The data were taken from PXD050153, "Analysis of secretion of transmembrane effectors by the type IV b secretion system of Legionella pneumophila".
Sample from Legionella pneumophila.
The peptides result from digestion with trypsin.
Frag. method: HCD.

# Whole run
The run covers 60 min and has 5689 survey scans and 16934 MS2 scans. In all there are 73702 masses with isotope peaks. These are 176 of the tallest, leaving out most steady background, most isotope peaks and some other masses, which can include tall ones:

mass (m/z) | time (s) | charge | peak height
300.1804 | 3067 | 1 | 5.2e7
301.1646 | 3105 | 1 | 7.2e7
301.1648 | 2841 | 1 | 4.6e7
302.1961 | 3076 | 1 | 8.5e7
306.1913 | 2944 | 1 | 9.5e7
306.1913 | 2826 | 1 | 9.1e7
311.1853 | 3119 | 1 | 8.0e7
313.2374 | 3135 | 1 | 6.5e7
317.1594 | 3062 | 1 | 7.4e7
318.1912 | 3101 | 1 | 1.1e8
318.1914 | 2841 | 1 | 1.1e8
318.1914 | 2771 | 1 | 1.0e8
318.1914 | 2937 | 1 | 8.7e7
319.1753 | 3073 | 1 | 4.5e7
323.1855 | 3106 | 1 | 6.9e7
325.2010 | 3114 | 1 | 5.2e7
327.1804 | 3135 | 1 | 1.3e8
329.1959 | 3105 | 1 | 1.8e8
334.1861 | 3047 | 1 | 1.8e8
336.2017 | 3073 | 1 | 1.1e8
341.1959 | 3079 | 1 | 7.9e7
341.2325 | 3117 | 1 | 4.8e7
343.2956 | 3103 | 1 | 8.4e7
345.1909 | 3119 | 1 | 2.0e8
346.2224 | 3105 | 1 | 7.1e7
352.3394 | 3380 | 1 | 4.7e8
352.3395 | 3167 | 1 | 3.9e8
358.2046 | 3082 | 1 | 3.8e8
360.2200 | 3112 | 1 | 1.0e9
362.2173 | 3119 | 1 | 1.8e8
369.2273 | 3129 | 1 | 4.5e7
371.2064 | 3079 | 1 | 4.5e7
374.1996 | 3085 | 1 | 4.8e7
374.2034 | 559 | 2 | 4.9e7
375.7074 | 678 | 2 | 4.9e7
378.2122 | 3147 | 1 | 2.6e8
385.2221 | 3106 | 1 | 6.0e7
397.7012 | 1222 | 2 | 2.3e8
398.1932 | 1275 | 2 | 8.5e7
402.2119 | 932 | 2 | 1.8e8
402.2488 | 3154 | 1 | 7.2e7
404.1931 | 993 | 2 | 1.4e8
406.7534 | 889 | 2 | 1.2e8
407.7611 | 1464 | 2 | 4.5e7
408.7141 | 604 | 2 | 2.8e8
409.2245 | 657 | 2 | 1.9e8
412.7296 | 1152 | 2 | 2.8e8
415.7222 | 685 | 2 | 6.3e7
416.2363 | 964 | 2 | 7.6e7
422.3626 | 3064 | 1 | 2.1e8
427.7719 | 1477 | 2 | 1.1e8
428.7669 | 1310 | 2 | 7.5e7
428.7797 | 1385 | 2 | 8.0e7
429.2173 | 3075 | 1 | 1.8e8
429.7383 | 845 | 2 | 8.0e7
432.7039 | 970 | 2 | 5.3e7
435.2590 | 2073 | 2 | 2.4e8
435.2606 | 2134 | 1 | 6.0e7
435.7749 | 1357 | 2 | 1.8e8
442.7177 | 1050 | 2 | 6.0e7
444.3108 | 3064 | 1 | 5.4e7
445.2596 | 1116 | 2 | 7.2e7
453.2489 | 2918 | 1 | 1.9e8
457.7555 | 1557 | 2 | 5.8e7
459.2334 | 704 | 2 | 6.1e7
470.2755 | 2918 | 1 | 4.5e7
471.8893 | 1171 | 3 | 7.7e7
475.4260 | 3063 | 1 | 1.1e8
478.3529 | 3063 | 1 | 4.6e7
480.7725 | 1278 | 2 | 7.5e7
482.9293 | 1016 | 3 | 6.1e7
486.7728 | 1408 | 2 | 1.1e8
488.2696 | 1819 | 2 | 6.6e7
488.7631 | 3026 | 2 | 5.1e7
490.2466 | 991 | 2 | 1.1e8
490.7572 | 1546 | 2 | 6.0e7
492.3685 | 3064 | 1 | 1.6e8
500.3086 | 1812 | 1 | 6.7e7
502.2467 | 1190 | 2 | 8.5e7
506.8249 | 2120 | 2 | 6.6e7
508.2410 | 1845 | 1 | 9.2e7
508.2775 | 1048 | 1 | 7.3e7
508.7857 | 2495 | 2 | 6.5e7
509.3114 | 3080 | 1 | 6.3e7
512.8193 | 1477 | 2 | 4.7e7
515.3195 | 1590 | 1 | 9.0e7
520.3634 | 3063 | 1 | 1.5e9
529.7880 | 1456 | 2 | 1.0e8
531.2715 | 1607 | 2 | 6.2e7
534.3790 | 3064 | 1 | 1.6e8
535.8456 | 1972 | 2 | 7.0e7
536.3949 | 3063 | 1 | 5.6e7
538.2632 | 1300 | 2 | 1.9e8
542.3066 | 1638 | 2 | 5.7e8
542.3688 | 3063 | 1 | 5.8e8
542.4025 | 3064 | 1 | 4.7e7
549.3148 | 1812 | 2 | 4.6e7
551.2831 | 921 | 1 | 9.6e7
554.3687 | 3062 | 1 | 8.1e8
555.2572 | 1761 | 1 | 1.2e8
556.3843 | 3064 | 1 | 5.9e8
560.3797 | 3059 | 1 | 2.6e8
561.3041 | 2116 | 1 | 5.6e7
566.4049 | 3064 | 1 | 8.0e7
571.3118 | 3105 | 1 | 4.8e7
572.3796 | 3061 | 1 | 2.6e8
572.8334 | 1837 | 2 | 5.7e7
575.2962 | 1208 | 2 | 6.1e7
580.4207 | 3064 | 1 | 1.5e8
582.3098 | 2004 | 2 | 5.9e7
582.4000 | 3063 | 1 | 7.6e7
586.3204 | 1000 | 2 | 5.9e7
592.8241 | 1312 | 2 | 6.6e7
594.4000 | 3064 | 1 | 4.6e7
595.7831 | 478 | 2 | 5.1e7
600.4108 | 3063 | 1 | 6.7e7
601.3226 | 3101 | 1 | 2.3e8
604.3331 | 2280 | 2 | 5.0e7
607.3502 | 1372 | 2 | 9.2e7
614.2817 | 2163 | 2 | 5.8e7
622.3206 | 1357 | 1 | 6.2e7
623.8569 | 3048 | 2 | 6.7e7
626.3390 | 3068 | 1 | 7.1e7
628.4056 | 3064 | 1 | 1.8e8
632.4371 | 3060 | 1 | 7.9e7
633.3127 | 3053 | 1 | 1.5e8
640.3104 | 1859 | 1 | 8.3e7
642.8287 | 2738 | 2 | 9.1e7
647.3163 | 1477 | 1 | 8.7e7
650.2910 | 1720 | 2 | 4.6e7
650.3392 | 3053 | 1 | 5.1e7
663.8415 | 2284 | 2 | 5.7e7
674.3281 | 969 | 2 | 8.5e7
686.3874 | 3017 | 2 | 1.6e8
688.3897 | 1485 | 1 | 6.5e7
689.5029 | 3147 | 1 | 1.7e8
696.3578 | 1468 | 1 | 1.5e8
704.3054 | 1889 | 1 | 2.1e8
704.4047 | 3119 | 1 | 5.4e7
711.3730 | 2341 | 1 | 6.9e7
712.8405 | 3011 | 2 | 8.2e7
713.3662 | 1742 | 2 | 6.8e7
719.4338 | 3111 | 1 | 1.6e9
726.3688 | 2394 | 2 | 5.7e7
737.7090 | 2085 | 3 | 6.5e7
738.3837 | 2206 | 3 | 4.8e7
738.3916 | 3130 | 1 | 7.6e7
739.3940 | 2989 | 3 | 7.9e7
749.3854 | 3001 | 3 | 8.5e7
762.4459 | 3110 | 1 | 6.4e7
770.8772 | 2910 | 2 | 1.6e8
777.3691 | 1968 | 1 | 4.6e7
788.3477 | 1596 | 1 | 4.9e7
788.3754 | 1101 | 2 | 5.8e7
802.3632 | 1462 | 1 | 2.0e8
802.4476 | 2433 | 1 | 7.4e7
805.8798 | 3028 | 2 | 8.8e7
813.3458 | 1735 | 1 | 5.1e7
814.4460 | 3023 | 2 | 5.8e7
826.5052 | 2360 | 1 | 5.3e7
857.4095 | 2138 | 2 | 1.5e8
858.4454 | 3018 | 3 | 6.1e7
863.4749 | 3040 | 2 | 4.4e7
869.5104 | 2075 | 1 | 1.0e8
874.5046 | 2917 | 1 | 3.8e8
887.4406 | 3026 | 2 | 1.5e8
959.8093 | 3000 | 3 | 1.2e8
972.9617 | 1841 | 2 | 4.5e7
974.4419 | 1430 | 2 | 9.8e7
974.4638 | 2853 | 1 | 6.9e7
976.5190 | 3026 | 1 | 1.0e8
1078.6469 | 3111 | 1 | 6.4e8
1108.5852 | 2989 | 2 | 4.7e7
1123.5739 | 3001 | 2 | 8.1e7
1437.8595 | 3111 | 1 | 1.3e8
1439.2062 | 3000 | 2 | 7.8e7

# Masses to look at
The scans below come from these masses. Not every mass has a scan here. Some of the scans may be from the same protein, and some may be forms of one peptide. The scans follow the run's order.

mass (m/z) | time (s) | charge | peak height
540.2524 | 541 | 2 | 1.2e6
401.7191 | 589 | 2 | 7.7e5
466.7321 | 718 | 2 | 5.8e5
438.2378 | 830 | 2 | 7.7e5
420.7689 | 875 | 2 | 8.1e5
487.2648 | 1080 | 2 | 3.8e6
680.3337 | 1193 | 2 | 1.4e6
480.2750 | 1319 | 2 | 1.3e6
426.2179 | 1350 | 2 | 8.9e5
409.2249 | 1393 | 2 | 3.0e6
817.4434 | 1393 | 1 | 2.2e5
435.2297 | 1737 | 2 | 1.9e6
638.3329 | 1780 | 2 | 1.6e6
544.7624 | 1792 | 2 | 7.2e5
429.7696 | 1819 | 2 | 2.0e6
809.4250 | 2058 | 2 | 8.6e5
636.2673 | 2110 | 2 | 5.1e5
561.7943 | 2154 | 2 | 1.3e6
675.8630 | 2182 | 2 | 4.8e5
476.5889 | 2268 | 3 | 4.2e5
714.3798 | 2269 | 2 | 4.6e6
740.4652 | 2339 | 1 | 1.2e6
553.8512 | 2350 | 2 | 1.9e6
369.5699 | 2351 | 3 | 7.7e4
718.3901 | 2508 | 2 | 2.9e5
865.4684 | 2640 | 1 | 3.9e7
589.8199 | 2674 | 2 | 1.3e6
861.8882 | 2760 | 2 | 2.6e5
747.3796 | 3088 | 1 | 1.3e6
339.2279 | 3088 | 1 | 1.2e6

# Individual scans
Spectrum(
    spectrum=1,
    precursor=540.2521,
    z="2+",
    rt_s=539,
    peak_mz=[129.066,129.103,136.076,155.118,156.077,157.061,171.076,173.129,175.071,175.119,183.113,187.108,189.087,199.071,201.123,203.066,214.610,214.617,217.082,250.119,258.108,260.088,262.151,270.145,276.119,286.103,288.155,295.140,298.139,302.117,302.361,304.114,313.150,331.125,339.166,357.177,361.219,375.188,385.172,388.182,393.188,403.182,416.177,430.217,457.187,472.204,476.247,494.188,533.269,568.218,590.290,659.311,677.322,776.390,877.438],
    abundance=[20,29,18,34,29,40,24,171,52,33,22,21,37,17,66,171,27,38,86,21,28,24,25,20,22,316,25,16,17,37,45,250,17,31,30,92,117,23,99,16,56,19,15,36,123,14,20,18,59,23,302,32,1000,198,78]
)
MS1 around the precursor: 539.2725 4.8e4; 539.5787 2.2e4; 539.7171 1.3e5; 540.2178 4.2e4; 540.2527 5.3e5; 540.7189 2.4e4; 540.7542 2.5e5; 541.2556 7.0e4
Likeliest peptide: SDTVSGGDVSR - near certain, 99%
Labelled peaks: 677.322 (y7+), 286.103 (b3-H2O+), 590.290 (y6+), 304.114 (b3+), 776.390 (y8+), 173.129 (int(TV-CO)), 203.066 (b2+), 361.219 (y3+), 385.172 (b4-H2O+), 217.082 (int(DT)), 877.438 (y9+), 201.123 (int(TV)), 533.269 (y5+), 175.071 (a2+), 189.087 (int(DT-CO)), 430.217 (y9-H2O++), 175.119 (y1+), 659.311 (y7-H2O+), 339.166 (y7++), 288.155 (int(TVS)), 262.151 (y2+), 375.188 (a4+), 276.119 (a3+), 183.113 (int(TV-H2O)), 187.108 (int(VS)), 476.247 (y4+), 270.145 (int(TVS-H2O)), 403.182 (b4+), 199.071 (int(DT-H2O)), 472.204 (b5-H2O+)

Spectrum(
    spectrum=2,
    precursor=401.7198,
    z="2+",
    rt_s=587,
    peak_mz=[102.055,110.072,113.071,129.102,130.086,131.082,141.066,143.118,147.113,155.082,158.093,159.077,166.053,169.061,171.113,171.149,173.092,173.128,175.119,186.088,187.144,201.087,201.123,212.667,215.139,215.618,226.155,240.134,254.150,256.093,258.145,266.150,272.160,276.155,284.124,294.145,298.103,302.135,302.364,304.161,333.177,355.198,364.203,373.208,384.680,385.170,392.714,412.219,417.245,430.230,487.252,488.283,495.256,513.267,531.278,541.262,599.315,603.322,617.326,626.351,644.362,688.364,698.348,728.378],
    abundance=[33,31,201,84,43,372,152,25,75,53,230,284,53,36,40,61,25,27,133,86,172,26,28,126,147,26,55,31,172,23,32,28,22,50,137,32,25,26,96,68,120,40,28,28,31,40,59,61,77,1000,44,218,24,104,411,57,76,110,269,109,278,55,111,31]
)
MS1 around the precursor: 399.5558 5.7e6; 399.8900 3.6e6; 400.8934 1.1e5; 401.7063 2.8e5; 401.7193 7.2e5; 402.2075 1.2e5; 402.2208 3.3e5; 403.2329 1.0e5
Likeliest peptide: GTLTPGEK - near certain, 99%
Labelled peaks: 430.230 (y4+), 531.278 (y5+), 131.082 (a2+), 159.077 (b2+), 644.362 (y6+), 187.144 (int(TL-CO)), 254.150 (b3-H2O+), 141.066 (b2-H2O+), 215.139 (int(TL)), 284.124 (int(PGE)), 333.177 (y3+), 626.351 (y6-H2O+), 513.267 (y5-H2O+), 129.102 (y1-H2O+), 147.113 (y1+), 412.219 (y4-H2O+), 392.714 (parent-H2O++), 155.082 (int(PG)), 276.155 (y2+), 130.086 (y1-NH3+), 385.170 (int(TPGE)), 355.198 (b4-H2O+), 102.055 (immonium E), 258.145 (y2-H2O+), 728.378 (y7-NH3+), 364.203 (y7-H2O++), 373.208 (b4+), 215.618 (y4++), 272.160 (b3+)

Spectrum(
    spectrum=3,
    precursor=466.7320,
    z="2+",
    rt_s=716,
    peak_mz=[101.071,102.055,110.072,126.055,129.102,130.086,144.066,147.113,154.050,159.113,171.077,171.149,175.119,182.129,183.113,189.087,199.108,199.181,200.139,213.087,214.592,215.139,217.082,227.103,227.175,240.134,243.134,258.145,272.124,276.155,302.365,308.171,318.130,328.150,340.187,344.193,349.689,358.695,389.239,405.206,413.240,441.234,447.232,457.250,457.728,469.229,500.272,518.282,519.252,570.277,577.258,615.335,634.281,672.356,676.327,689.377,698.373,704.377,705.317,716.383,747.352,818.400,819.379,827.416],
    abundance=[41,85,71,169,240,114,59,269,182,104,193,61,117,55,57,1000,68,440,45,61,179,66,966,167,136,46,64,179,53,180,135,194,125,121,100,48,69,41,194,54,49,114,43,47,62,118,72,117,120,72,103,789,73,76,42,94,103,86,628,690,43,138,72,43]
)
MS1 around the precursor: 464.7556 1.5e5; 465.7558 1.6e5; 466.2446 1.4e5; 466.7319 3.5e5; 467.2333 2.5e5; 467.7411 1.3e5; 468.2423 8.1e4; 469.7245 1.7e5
Likeliest peptide: SETPEIEK - near certain, 99%
Labelled peaks: 189.087 (a2+), 217.082 (b2+), 615.335 (y5+), 716.383 (y6+), 147.113 (y1+), 129.102 (y1-H2O+), 389.239 (y3+), 308.171 (y5++), 276.155 (y2+), 258.145 (y2-H2O+), 227.103 (int(PE)), 318.130 (b3+), 328.150 (int(ETP)), 469.229 (int(PEIE)), 518.282 (y4+), 441.234 (int(TPEI)), 130.086 (y1-NH3+), 698.373 (y6-H2O+), 340.187 (int(PEI)), 102.055 (immonium E), 500.272 (y4-H2O+), 349.689 (y6-H2O++), 199.108 (int(TP)), 215.139 (int(EI-CO)), 243.134 (int(EI)), 457.728 (parent-H2O++), 827.416 (y7-H2O+), 358.695 (y6++)

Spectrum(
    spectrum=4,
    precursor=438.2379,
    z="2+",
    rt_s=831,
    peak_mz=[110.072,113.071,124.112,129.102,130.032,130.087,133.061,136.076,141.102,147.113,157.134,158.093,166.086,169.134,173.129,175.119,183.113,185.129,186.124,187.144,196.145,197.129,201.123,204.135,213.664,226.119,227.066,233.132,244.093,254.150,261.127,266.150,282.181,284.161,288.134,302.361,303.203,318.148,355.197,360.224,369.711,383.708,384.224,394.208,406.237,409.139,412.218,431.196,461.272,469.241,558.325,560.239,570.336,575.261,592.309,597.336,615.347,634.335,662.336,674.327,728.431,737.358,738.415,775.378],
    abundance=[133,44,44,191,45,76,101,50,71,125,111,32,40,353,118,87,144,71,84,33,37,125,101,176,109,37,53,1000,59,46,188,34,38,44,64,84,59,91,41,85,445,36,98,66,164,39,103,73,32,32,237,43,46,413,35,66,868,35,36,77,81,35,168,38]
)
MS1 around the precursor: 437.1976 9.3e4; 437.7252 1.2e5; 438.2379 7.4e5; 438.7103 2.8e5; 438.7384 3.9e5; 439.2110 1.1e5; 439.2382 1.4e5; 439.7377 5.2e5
Likeliest peptide: M[Oxidation]IGPTGVGK - near certain, 99%
Labelled peaks: 233.132 (a2+), 615.347 (y7+), 558.325 (y6+), 129.102 (y1-H2O+), 261.127 (b2+), 204.135 (y2+), 406.237 (parent-CH4SO++), 147.113 (y1+), 197.129 (b2-CH4SO+), 412.218 (int(PTGVG)), 318.148 (b3+), 360.224 (y4+), 186.124 (y2-H2O+), 728.431 (y8+), 130.087 (y1-NH3+), 597.336 (y7-H2O+), 303.203 (y3+), 254.150 (b3-CH4SO+), 355.197 (int(PTGV)), 461.272 (y5+)

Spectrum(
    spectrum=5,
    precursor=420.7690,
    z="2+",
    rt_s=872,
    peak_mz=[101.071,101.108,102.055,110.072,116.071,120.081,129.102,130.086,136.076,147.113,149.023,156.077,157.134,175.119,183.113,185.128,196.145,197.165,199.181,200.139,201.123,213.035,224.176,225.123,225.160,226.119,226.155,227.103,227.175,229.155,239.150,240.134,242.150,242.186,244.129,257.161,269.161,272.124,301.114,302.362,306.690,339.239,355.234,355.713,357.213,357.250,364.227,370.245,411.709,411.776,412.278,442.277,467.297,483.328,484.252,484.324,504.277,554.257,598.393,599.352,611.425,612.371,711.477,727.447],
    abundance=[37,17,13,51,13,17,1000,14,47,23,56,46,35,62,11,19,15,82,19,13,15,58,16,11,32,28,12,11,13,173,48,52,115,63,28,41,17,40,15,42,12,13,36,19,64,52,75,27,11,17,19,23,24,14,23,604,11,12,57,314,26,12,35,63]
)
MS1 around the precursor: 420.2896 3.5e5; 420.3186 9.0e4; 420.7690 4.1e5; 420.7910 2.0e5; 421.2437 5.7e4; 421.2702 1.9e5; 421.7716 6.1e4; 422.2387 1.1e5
Likeliest peptide: IKDPVLR - very likely, 90%
Labelled peaks: 484.324 (y4+), 599.352 (y5+), 364.227 (y6++), 357.213 (b3+), 727.447 (y6+), 242.186 (b2+), 175.119 (y1+), 225.160 (b2-NH3+), 370.245 (y3-NH3+), 467.297 (y4-NH3+), 355.713 (y6-NH3++), 101.108 (immonium K), 224.176 (b2-H2O+)

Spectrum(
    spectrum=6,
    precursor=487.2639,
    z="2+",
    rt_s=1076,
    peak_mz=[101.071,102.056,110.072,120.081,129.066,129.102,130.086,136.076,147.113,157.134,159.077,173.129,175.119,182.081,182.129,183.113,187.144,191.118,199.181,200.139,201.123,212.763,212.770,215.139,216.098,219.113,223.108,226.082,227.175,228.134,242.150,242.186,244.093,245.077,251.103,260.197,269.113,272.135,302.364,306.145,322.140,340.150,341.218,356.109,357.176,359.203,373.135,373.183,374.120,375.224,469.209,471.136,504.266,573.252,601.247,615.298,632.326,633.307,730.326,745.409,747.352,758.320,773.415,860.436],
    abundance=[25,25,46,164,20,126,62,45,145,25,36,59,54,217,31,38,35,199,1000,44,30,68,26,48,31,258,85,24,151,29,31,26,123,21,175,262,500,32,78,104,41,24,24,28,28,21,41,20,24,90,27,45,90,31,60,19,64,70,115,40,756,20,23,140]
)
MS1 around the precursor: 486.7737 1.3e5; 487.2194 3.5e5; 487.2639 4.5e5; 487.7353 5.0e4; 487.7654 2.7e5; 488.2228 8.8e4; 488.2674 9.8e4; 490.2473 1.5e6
Likeliest peptide: LINEEDIK - toss-up, 50% / LINEEDLK - toss-up, 50%
Leucine and isoleucine cannot be told apart here.
Labelled peaks, taking the likeliest candidate: 199.181 (a2+), 747.352 (y6+), 260.197 (y2+), 227.175 (b2+), 147.113 (y1+), 860.436 (y7+), 129.102 (y1-H2O+), 244.093 (int(NE)), 730.326 (y6-NH3+), 375.224 (y3+), 504.266 (y4+), 633.307 (y5+), 130.086 (y1-NH3+), 200.139 (int(IN-CO)), 373.135 (int(NEE)), 216.098 (int(NE-CO)), 228.134 (int(IN)), 357.176 (int(INE)), 356.109 (int(EED-H2O)), 242.186 (y2-H2O+), 102.056 (immonium E), 374.120 (int(EED)), 341.218 (b3+), 226.082 (int(NE-H2O)), 245.077 (int(ED)), 615.298 (y5-H2O+)

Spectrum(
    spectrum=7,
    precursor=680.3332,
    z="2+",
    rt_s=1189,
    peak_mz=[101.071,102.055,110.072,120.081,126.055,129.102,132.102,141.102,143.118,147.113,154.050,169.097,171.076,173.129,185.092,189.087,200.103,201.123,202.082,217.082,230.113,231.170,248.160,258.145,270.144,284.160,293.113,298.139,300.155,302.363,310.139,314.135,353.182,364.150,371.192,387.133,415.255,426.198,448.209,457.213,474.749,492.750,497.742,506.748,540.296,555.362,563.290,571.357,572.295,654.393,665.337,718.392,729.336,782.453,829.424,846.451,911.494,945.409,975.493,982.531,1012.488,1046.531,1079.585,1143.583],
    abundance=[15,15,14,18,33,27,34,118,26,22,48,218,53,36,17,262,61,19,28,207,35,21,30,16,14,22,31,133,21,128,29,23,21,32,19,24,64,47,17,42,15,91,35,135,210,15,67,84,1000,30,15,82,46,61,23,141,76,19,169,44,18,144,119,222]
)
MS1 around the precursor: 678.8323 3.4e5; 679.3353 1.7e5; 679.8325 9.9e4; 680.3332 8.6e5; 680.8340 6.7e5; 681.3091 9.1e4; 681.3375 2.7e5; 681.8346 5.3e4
Likeliest peptide: SEPAEQM[Oxidation]RPSVL - near certain, 99%
Labelled peaks: 572.295 (y10++), 189.087 (a2+), 1143.583 (y10+), 169.097 (int(PA)), 540.296 (y10-CH4SO++), 217.082 (b2+), 975.493 (y8+), 1046.531 (y9+), 846.451 (y7+), 298.139 (int(EPA)), 1079.585 (y10-CH4SO+), 141.102 (int(PA-CO)), 571.357 (y5+), 718.392 (y6+), 911.494 (y8-CH4SO+), 563.290 (y10-H2O++), 415.255 (y4+), 782.453 (y7-CH4SO+), 426.198 (int(PAEQ)), 729.336 (int(PAEQM[Oxidation]R)), 982.531 (y9-CH4SO+), 132.102 (y1+), 654.393 (y6-CH4SO+), 829.424 (y7-NH3+), 314.135 (b3+), 284.160 (int(PSV)), 231.170 (y2+), 945.409 (b8+), 185.092 (int(PS)), 102.055 (immonium E), 101.071 (immonium Q)

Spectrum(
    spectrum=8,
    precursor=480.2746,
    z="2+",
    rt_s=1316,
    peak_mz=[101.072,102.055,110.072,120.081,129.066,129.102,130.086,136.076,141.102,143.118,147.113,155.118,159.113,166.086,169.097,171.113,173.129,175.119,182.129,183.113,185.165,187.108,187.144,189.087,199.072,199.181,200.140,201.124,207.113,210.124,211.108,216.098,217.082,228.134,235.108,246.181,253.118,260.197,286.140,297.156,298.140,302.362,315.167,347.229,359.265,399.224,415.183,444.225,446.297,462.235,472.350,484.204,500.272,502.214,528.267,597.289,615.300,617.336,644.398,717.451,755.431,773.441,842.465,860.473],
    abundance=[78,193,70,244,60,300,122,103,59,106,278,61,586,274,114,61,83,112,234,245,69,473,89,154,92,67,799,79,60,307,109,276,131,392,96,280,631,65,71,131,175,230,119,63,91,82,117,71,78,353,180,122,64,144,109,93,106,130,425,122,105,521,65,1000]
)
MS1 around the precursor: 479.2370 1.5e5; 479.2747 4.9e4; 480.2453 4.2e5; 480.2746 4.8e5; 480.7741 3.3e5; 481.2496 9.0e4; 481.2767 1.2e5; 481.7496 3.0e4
Likeliest peptide: VSEGDLIVK - near certain, 99%
Labelled peaks: 860.473 (y8+), 159.113 (a2+), 773.441 (y7+), 187.108 (b2+), 644.398 (y6+), 129.102 (y1-H2O+), 246.181 (y2+), 147.113 (y1+), 102.055 (immonium E), 472.350 (y4+), 298.140 (b3-H2O+), 130.086 (y1-NH3+), 415.183 (int(EGDL)), 169.097 (b2-H2O+), 755.431 (y7-H2O+), 359.265 (y3+), 399.224 (int(GDLI)), 286.140 (int(GDL)), 842.465 (y8-H2O+)

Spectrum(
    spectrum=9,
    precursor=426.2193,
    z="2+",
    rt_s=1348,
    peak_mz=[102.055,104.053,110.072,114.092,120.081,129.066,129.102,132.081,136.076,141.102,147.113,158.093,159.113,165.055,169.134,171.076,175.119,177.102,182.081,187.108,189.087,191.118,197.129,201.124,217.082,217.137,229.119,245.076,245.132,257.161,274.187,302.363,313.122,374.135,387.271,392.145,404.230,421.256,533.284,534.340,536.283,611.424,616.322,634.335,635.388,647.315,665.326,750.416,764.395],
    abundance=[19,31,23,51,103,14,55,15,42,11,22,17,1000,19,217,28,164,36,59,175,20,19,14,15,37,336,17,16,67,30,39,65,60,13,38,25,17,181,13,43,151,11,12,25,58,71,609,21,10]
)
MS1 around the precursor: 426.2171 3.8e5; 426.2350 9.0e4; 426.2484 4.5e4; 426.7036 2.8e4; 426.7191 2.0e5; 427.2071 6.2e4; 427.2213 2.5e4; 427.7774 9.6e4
Likeliest peptide: SVEDFVR - near certain, 99%
Labelled peaks: 159.113 (a2+), 665.326 (y5+), 421.256 (y3+), 187.108 (b2+), 175.119 (y1+), 536.283 (y4+), 120.081 (immonium F), 647.315 (y5-H2O+), 274.187 (y2+), 217.082 (int(ED-CO)), 257.161 (y2-NH3+), 392.145 (int(EDF)), 102.055 (immonium E), 158.093 (y1-NH3+), 404.230 (y3-NH3+), 229.119 (int(VE)), 245.076 (int(ED)), 201.124 (int(VE-CO)), 374.135 (int(EDF-H2O)), 764.395 (y6+)

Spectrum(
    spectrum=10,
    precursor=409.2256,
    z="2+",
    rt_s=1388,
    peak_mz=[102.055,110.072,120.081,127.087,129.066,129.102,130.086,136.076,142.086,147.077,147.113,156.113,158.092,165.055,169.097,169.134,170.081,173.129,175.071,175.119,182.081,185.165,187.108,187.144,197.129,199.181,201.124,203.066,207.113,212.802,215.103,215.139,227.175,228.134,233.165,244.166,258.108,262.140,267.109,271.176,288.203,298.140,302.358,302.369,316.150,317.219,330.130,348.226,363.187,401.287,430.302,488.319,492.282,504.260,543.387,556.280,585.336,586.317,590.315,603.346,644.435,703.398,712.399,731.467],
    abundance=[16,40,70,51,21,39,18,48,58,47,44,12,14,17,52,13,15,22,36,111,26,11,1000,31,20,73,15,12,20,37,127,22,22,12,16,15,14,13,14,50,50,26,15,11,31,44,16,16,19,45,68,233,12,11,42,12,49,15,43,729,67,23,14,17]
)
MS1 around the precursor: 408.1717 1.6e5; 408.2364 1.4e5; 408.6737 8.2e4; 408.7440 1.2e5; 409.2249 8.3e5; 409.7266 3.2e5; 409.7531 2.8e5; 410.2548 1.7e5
Likeliest peptide: DVDSIIR - near certain, 99%
Labelled peaks: 187.108 (a2+), 603.346 (y5+), 488.319 (y4+), 215.103 (b2+), 175.119 (y1+), 199.181 (int(II-CO)), 271.176 (y2-NH3+), 288.203 (y2+), 585.336 (y5-H2O+), 401.287 (y3+), 175.071 (int(DS-CO)), 316.150 (int(DSI)), 298.140 (int(DSI-H2O)), 227.175 (int(II)), 173.129 (int(SI-CO)), 330.130 (b3+), 586.317 (y5-NH3+), 201.124 (int(SI)), 158.092 (y1-NH3+), 203.066 (int(DS))

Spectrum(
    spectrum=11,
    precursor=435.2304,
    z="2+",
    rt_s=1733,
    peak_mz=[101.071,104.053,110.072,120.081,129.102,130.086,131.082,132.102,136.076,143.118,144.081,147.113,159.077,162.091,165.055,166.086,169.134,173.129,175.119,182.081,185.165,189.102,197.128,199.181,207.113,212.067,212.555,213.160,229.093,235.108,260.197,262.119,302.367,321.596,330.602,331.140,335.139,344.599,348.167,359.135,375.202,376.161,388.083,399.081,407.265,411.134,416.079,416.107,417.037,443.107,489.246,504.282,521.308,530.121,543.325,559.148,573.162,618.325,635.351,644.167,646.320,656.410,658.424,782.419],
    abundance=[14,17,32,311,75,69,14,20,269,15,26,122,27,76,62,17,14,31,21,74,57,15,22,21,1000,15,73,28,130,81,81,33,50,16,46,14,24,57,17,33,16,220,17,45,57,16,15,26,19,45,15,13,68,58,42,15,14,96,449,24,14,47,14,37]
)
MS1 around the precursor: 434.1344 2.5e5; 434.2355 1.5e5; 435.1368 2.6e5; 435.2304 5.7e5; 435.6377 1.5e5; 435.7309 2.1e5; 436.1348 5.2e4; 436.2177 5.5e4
Likeliest peptide: SFNNFLK - near certain, 99%
Labelled peaks: 207.113 (a2+), 635.351 (y5+), 120.081 (immonium F), 376.161 (int(FNN)), 229.093 (int(NN)), 147.113 (y1+), 618.325 (y5-NH3+), 260.197 (y2+), 235.108 (b2+), 129.102 (y1-H2O+), 130.086 (y1-NH3+), 521.308 (y4+), 407.265 (y3+), 782.419 (y6+), 262.119 (int(FN)), 375.202 (int(NFL)), 489.246 (int(NNFL)), 331.140 (b3-H2O+), 504.282 (y4-NH3+)

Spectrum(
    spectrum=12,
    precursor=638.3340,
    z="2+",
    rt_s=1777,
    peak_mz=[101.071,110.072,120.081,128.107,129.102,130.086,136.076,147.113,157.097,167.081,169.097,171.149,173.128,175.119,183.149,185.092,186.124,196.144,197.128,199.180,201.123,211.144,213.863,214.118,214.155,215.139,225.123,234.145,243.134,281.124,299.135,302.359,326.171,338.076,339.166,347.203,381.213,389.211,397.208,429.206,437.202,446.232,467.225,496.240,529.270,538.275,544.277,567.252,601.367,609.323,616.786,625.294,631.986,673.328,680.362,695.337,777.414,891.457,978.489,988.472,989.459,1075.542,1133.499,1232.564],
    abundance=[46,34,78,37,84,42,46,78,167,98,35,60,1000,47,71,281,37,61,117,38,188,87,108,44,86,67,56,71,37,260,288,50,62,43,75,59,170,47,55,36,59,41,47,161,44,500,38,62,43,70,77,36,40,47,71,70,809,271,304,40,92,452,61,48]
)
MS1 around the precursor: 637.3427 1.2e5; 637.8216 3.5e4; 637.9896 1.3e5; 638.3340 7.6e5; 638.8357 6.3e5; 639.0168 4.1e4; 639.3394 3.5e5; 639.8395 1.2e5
Likeliest peptide: SLPSNPAIDFSK - near certain, 99%
Labelled peaks: 173.128 (a2+), 777.414 (y7+), 538.275 (y10++), 1075.542 (y10+), 978.489 (y9+), 299.135 (int(PSN)), 185.092 (int(PS)), 891.457 (y8+), 281.124 (int(PSN-H2O)), 201.123 (b2+), 381.213 (y3+), 157.097 (int(PS-CO)), 496.240 (y4+), 167.081 (int(PS-H2O)), 211.144 (int(LP)), 129.102 (y1-H2O+), 147.113 (y1+), 120.081 (immonium F), 234.145 (y2+), 680.362 (y6+), 183.149 (int(LP-CO)), 609.323 (y5+), 397.208 (int(PAID)), 467.225 (int(PSNPA)), 389.211 (y7++), 529.270 (y10-H2O++), 130.086 (y1-NH3+), 446.232 (y8++), 544.277 (int(PAIDF)), 169.097 (int(PA))

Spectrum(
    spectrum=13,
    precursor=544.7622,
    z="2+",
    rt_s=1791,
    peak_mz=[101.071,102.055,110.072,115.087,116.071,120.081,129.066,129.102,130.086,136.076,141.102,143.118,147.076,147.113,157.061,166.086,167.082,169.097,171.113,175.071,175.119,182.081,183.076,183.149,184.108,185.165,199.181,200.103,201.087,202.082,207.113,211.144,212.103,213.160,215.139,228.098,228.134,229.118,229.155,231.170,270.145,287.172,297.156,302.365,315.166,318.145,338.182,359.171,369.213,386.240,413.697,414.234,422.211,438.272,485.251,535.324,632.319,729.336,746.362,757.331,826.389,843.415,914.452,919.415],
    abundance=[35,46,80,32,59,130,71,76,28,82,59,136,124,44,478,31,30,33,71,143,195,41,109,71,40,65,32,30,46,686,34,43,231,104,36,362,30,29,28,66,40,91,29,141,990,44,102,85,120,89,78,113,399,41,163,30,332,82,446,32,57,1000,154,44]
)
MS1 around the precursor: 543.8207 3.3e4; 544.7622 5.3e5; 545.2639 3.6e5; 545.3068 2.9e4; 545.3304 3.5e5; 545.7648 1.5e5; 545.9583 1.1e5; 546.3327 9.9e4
Likeliest peptide: SSAPNFFYR - near certain, 99%
Labelled peaks: 843.415 (y6+), 157.061 (b2-H2O+), 746.362 (y5+), 422.211 (y6++), 228.098 (b3-H2O+), 632.319 (y4+), 212.103 (int(PN)), 175.119 (y1+), 485.251 (y3+), 914.452 (y7+), 175.071 (b2+), 120.081 (immonium F), 147.076 (a2+), 338.182 (y2+), 359.171 (int(PNF)), 729.336 (y5-NH3+), 136.076 (immonium Y), 413.697 (y6-NH3++), 141.102 (int(AP-CO)), 826.389 (y6-NH3+), 184.108 (int(PN-CO)), 169.097 (int(AP))

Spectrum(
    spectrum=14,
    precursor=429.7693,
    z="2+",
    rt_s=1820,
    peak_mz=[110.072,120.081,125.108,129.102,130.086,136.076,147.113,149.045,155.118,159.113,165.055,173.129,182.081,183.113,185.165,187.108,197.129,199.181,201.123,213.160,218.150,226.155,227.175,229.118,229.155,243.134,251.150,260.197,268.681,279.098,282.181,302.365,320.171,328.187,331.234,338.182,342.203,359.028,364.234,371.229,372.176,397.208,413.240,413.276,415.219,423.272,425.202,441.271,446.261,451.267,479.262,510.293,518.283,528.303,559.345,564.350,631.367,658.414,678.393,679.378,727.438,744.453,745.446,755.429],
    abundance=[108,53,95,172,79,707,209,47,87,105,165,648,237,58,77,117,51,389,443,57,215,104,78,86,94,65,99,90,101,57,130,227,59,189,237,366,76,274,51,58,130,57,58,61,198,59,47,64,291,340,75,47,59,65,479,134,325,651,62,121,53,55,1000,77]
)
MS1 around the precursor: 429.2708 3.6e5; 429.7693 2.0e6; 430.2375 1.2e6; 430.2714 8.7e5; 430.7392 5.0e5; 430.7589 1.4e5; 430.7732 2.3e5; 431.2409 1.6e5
Likeliest peptide: LSVIDIAK - near certain, 99%
Labelled peaks: 745.446 (y7+), 658.414 (y6+), 173.129 (a2+), 559.345 (y5+), 201.123 (b2+), 446.261 (y4+), 331.234 (y3+), 218.150 (y2+), 147.113 (y1+), 415.219 (int(SVID)), 328.187 (int(VID)), 129.102 (y1-H2O+), 282.181 (b3-H2O+), 187.108 (int(SV)), 159.113 (int(SV-CO)), 229.118 (int(ID)), 130.086 (y1-NH3+), 185.165 (int(VI-CO)), 342.203 (int(IDI)), 528.303 (b5+), 441.271 (int(VIDI)), 413.276 (b4+), 183.113 (b2-H2O+), 413.240 (int(IDIA)), 213.160 (int(VI)), 727.438 (y7-H2O+), 510.293 (b5-H2O+)

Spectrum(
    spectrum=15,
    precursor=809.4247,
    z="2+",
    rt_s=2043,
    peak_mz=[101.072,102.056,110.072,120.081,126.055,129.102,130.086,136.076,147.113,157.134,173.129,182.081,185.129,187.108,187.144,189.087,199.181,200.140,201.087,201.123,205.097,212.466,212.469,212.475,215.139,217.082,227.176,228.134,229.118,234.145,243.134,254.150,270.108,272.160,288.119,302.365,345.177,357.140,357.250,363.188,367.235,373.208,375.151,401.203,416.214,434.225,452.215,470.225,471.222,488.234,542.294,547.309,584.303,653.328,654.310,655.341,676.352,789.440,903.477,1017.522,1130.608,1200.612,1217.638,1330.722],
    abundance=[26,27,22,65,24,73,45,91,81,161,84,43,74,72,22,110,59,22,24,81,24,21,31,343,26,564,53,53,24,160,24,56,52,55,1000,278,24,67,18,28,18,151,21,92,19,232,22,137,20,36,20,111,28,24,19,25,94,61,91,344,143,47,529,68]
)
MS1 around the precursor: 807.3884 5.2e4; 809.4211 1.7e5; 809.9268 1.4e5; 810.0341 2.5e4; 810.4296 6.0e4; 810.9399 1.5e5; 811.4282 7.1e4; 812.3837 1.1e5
Likeliest peptide: SEAISINNLEIAESK - near certain, 99%
Labelled peaks: 288.119 (b3+), 217.082 (b2+), 1217.638 (y11+), 1017.522 (y9+), 434.225 (y4+), 157.134 (int(AI-CO)), 234.145 (y2+), 373.208 (a4+), 1130.608 (y10+), 470.225 (b5-H2O+), 547.309 (y5+), 189.087 (a2+), 676.352 (y6+), 401.203 (b4+), 903.477 (y8+), 173.129 (int(IS-CO)), 147.113 (y1+), 201.123 (int(IS)), 185.129 (int(AI)), 129.102 (y1-H2O+), 1330.722 (y12+), 789.440 (y7+), 254.150 (int(AIS-H2O)), 272.160 (int(AIS)), 228.134 (int(IN)), 270.108 (b3-H2O+), 1200.612 (y11-NH3+), 130.086 (y1-NH3+), 488.234 (b5+), 363.188 (y3+), 102.056 (immonium E), 215.139 (int(LE-CO)), 345.177 (y3-H2O+), 243.134 (int(LE)), 201.087 (int(EA)), 200.140 (int(IN-CO)), 471.222 (int(NNLE)), 416.214 (y4-H2O+)

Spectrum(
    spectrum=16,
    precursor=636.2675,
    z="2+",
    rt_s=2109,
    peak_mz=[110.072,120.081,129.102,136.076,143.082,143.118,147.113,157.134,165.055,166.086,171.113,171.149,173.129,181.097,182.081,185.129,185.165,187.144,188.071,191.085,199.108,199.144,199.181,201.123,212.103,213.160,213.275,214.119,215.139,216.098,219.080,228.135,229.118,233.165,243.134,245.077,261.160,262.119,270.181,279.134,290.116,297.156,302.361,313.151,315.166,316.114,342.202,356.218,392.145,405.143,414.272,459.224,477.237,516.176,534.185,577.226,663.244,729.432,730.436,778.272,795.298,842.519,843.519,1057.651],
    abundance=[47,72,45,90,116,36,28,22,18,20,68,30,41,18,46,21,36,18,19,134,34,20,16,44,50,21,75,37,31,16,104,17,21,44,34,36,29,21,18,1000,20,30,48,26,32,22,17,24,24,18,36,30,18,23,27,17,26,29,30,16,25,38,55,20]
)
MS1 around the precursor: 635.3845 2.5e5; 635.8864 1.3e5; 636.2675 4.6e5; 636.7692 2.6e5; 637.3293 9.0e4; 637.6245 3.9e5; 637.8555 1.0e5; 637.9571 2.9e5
Likeliest peptide: unassigned

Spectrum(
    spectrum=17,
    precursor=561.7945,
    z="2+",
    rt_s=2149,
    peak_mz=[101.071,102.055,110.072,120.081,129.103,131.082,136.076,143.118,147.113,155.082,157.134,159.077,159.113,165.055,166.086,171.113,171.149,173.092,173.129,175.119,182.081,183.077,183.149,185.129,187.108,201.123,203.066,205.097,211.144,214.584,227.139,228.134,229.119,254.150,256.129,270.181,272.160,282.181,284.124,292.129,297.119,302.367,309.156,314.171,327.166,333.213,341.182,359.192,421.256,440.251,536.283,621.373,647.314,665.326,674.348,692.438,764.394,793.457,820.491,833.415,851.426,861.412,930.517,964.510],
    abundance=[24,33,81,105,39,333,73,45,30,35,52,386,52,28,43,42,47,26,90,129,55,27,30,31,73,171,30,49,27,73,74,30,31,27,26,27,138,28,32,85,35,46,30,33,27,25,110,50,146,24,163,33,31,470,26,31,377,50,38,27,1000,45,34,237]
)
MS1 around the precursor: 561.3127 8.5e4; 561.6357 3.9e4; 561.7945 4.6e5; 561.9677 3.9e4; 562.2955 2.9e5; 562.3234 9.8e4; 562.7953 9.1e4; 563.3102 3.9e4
Compared with scan 9, this peptide measures about 271.15 Da heavier. Shared peaks include that scan's y1+, y3+, y4+, y5+ and y6+.
Likeliest peptide: SALSVEDFVR - near certain, 99%
Labelled peaks: 851.426 (y7+), 665.326 (y5+), 159.077 (b2+), 764.394 (y6+), 131.082 (a2+), 964.510 (y8+), 201.123 (int(LS)), 536.283 (y4+), 421.256 (y3+), 272.160 (b3+), 175.119 (y1+), 341.182 (b4-H2O+), 120.081 (immonium F), 173.129 (int(LS-CO)), 187.108 (int(SV)), 157.134 (int(AL-CO)), 159.113 (int(SV-CO)), 359.192 (b4+), 102.055 (immonium E), 647.314 (y5-H2O+), 229.119 (int(VE)), 185.129 (int(AL)), 833.415 (y7-H2O+), 254.150 (b3-H2O+), 440.251 (b5-H2O+)

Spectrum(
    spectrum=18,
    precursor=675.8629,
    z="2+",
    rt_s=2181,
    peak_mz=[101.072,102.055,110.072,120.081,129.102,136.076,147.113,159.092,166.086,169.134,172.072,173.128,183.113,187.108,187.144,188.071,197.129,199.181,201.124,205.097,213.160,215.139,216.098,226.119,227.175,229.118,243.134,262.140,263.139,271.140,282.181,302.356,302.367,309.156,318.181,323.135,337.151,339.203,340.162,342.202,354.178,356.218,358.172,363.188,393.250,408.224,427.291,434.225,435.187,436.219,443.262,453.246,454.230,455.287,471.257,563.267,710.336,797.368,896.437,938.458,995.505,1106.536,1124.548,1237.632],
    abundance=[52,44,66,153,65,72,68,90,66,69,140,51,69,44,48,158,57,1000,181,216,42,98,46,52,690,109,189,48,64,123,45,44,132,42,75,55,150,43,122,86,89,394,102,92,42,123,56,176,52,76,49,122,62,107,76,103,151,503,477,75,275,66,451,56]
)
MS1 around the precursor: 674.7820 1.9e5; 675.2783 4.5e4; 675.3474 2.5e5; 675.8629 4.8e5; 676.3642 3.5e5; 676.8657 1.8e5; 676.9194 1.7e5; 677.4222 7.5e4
Likeliest peptide: LLEVVSFEATDK - near certain, 99%
Labelled peaks: 199.181 (a2+), 227.175 (b2+), 797.368 (y7+), 896.437 (y8+), 1124.548 (y10+), 356.218 (b3+), 995.505 (y9+), 243.134 (int(LE)), 201.124 (int(EV-CO)), 434.225 (y4+), 120.081 (immonium F), 710.336 (y6+), 229.118 (int(EV)), 455.287 (b4+), 563.267 (y5+), 215.139 (int(LE-CO)), 363.188 (y3+), 342.202 (int(LEV)), 147.113 (y1+), 1106.536 (y10-H2O+), 129.102 (y1-H2O+), 1237.632 (y11+), 427.291 (a4+), 435.187 (int(SFEA)), 262.140 (y2+), 187.108 (int(VS)), 102.055 (immonium E)

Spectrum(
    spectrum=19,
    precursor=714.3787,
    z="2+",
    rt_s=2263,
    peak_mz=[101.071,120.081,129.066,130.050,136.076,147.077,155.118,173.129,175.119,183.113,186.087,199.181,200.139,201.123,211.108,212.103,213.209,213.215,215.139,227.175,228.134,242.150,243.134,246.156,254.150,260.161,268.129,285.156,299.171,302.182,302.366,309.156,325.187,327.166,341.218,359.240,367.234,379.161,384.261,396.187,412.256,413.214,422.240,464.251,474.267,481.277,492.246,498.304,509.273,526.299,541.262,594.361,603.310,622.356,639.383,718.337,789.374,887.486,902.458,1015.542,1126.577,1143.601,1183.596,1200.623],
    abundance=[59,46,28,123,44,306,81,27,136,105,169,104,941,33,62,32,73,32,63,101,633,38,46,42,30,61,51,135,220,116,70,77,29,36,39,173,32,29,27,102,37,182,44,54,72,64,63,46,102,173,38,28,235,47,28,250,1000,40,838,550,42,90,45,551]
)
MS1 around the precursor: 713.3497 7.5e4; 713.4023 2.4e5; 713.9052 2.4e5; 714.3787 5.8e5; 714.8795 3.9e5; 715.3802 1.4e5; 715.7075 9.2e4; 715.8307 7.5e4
Likeliest peptide: NLGQLIADEDLAR - near certain, 99%
Labelled peaks: 789.374 (y7+), 200.139 (a2+), 902.458 (y8+), 228.134 (b2+), 1200.623 (y11+), 1015.542 (y9+), 718.337 (y6+), 603.310 (y5+), 299.171 (int(LGQ)), 413.214 (b4+), 526.299 (b5+), 359.240 (y3+), 186.087 (int(GQ)), 175.119 (y1+), 285.156 (b3+), 199.181 (int(LI-CO)), 509.273 (b5-NH3+), 396.187 (b4-NH3+), 227.175 (int(LI)), 1143.601 (y10+), 474.267 (y4+), 211.108 (b2-NH3+), 101.071 (immonium Q), 268.129 (b3-NH3+), 622.356 (b6-NH3+), 498.304 (a5+), 1183.596 (y11-NH3+), 1126.577 (y10-NH3+), 246.156 (y2+), 242.150 (int(QL)), 412.256 (int(LGQL)), 639.383 (b6+)

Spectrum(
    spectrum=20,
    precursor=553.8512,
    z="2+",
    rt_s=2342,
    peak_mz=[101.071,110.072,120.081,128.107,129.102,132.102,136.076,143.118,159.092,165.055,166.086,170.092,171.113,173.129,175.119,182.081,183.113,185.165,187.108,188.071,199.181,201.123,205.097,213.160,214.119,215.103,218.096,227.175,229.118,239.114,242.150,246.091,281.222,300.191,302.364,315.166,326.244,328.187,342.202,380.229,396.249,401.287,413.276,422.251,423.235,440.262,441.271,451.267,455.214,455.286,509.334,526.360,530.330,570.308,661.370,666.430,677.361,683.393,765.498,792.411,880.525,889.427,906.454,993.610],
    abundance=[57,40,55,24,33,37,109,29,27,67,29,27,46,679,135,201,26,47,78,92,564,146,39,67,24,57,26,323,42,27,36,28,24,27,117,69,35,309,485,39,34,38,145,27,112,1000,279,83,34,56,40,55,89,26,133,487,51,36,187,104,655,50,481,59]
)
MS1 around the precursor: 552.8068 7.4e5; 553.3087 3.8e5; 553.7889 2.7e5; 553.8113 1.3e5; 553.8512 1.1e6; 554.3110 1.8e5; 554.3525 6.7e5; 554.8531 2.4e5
Likeliest peptide: ILDVLLPPAR - near certain, 99%
Labelled peaks: 440.262 (y4+), 880.525 (y8+), 199.181 (a2+), 666.430 (y6+), 342.202 (b3+), 227.175 (b2+), 328.187 (int(LDV)), 441.271 (b4+), 765.498 (y7+), 413.276 (a4+), 175.119 (y1+), 423.235 (y4-NH3+), 187.108 (int(DV-CO)), 213.160 (int(VL)), 993.610 (y9+), 215.103 (int(DV)), 185.165 (int(VL-CO)), 229.118 (int(LD)), 326.244 (int(VLL)), 422.251 (y4-H2O+)
Apparently also in the isolation window: TVNMMELIR, 2+, precursor 553.79. Ions: 201.123 (b2+), 315.166 (b3+), 401.287 (y3+), 530.330 (y4+), 661.370 (y5+), 792.411 (y6+), 906.454 (y7+)

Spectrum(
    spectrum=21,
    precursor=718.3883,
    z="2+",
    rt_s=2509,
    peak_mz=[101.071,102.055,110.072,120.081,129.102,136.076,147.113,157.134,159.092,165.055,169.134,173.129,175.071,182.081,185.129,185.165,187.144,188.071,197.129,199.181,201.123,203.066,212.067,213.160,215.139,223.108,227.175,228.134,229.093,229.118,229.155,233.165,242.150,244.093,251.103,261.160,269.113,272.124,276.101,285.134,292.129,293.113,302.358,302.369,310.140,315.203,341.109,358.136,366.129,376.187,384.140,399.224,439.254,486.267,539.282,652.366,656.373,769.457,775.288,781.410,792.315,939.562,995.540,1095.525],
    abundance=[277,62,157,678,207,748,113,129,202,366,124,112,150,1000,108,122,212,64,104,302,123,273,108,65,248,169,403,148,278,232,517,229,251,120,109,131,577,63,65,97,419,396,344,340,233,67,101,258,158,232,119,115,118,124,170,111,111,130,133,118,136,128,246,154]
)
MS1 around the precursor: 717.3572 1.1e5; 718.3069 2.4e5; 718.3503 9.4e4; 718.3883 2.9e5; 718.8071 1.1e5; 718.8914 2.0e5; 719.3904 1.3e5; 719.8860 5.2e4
Likeliest peptide: ILTEPSASLTLQY - likely, 80%
Labelled peaks: 182.081 (y1+), 136.076 (immonium Y), 292.129 (y2-H2O+), 227.175 (b2+), 293.113 (y2-NH3+), 199.181 (a2+), 101.071 (immonium Q), 995.540 (b10-H2O+), 310.140 (y2+), 439.254 (b4-H2O+), 781.410 (b8-H2O+), 102.055 (immonium E)

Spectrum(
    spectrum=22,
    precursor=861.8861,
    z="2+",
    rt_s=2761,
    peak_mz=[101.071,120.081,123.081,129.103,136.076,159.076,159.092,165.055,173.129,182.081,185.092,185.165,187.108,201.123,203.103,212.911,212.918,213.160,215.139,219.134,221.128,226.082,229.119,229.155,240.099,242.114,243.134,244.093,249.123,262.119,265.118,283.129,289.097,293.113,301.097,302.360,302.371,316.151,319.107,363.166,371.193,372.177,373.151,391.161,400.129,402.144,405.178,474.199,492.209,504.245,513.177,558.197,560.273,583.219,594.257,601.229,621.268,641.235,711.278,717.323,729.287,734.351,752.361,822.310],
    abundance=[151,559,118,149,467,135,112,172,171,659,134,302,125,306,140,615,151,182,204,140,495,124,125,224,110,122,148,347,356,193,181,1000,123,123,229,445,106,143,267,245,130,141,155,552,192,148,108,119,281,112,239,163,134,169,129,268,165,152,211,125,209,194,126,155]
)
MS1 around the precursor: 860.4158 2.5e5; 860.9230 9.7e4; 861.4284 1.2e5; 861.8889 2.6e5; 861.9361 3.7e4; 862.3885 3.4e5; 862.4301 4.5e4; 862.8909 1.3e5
Likeliest peptide: TFNEFLLEQC[Carbamidomethyl]GTTY - near certain, 99%
Labelled peaks: 283.129 (y2+), 182.081 (y1+), 120.081 (immonium F), 391.161 (int(FNE)), 221.128 (a2+), 136.076 (immonium Y), 249.123 (b2+), 492.209 (b4+), 601.229 (y5+), 319.107 (int(C[Carbamidomethyl]GT)), 363.166 (b3+), 301.097 (int(C[Carbamidomethyl]GT-H2O)), 711.278 (y6-H2O+), 729.287 (y6+), 734.351 (b6-H2O+), 265.118 (y2-H2O+), 583.219 (y5-H2O+), 621.268 (b5-H2O+), 373.151 (int(FNE-H2O)), 101.071 (immonium Q), 371.193 (int(LEQ)), 752.361 (b6+), 474.199 (b4-H2O+), 504.245 (int(NEFL))

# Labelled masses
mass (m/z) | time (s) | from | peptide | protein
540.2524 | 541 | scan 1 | SDTVSGGDVSR | hslU
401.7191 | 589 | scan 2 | GTLTPGEK | hslU
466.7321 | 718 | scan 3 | SETPEIEK | aceF
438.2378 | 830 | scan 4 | M[Oxidation]IGPTGVGK | hslU
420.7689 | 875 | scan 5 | IKDPVLR | hslU
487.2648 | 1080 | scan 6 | LINEEDIK (I or L uncertain) | hslU
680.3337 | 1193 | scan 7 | SEPAEQM[Oxidation]RPSVL | Uncharacterized protein (A0AAN5PIK6)
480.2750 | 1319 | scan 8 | VSEGDLIVK | aceF
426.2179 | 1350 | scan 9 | SVEDFVR | hslU
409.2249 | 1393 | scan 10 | DVDSIIR | hslU
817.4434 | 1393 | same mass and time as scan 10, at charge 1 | DVDSIIR | hslU
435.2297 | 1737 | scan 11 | SFNNFLK | Uncharacterized protein (A0AAN5PIK6)
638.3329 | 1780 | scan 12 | SLPSNPAIDFSK | aceF
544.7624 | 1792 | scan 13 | SSAPNFFYR | Uncharacterized protein (A0AAN5PIK6)
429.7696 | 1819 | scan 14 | LSVIDIAK | aceF
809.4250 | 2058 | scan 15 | SEAISINNLEIAESK | aceF
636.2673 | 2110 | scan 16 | unknown | -
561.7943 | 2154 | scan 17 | SALSVEDFVR | hslU
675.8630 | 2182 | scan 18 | LLEVVSFEATDK | hslU
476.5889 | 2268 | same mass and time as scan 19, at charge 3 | NLGQLIADEDLAR | hslU
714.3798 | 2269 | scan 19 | NLGQLIADEDLAR | hslU
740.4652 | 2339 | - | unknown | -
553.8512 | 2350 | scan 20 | ILDVLLPPAR | hslU
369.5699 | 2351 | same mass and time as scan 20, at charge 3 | ILDVLLPPAR | hslU
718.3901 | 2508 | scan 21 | ILTEPSASLTLQY (uncertain) | hslU, if the peptide is right
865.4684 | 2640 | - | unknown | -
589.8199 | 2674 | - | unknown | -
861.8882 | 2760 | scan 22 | TFNEFLLEQC[Carbamidomethyl]GTTY | Uncharacterized protein (A0AAN5PIK6)
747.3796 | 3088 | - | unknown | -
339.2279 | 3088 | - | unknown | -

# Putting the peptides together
- Scans 1, 2, 4, 5, 6, 9, 10, 17, 18, 19 and 20: 11 peptides of ATP-dependent protease ATPase subunit HslU (hslU, Q5ZXU0). These scans cover residues 39-45, 55-63, 95-101, 131-148, 230-237, 262-272, 331-340, 400-411 and 426-438 of its 441 residues. Scan 21 may belong here too.
- Scans 3, 8, 12, 14 and 15: 5 peptides of Acetyltransferase component of pyruvate dehydrogenase complex (aceF, Q5ZVD7). These scans cover residues 74-82, 207-214, 237-251, 307-318 and 437-444 of its 550 residues.
- Scans 7, 11, 13 and 22: 4 peptides of Uncharacterized protein (JBJ86_06310, A0AAN5PIK6). These scans cover residues 2-22, 45-53 and 138-149 of its 149 residues.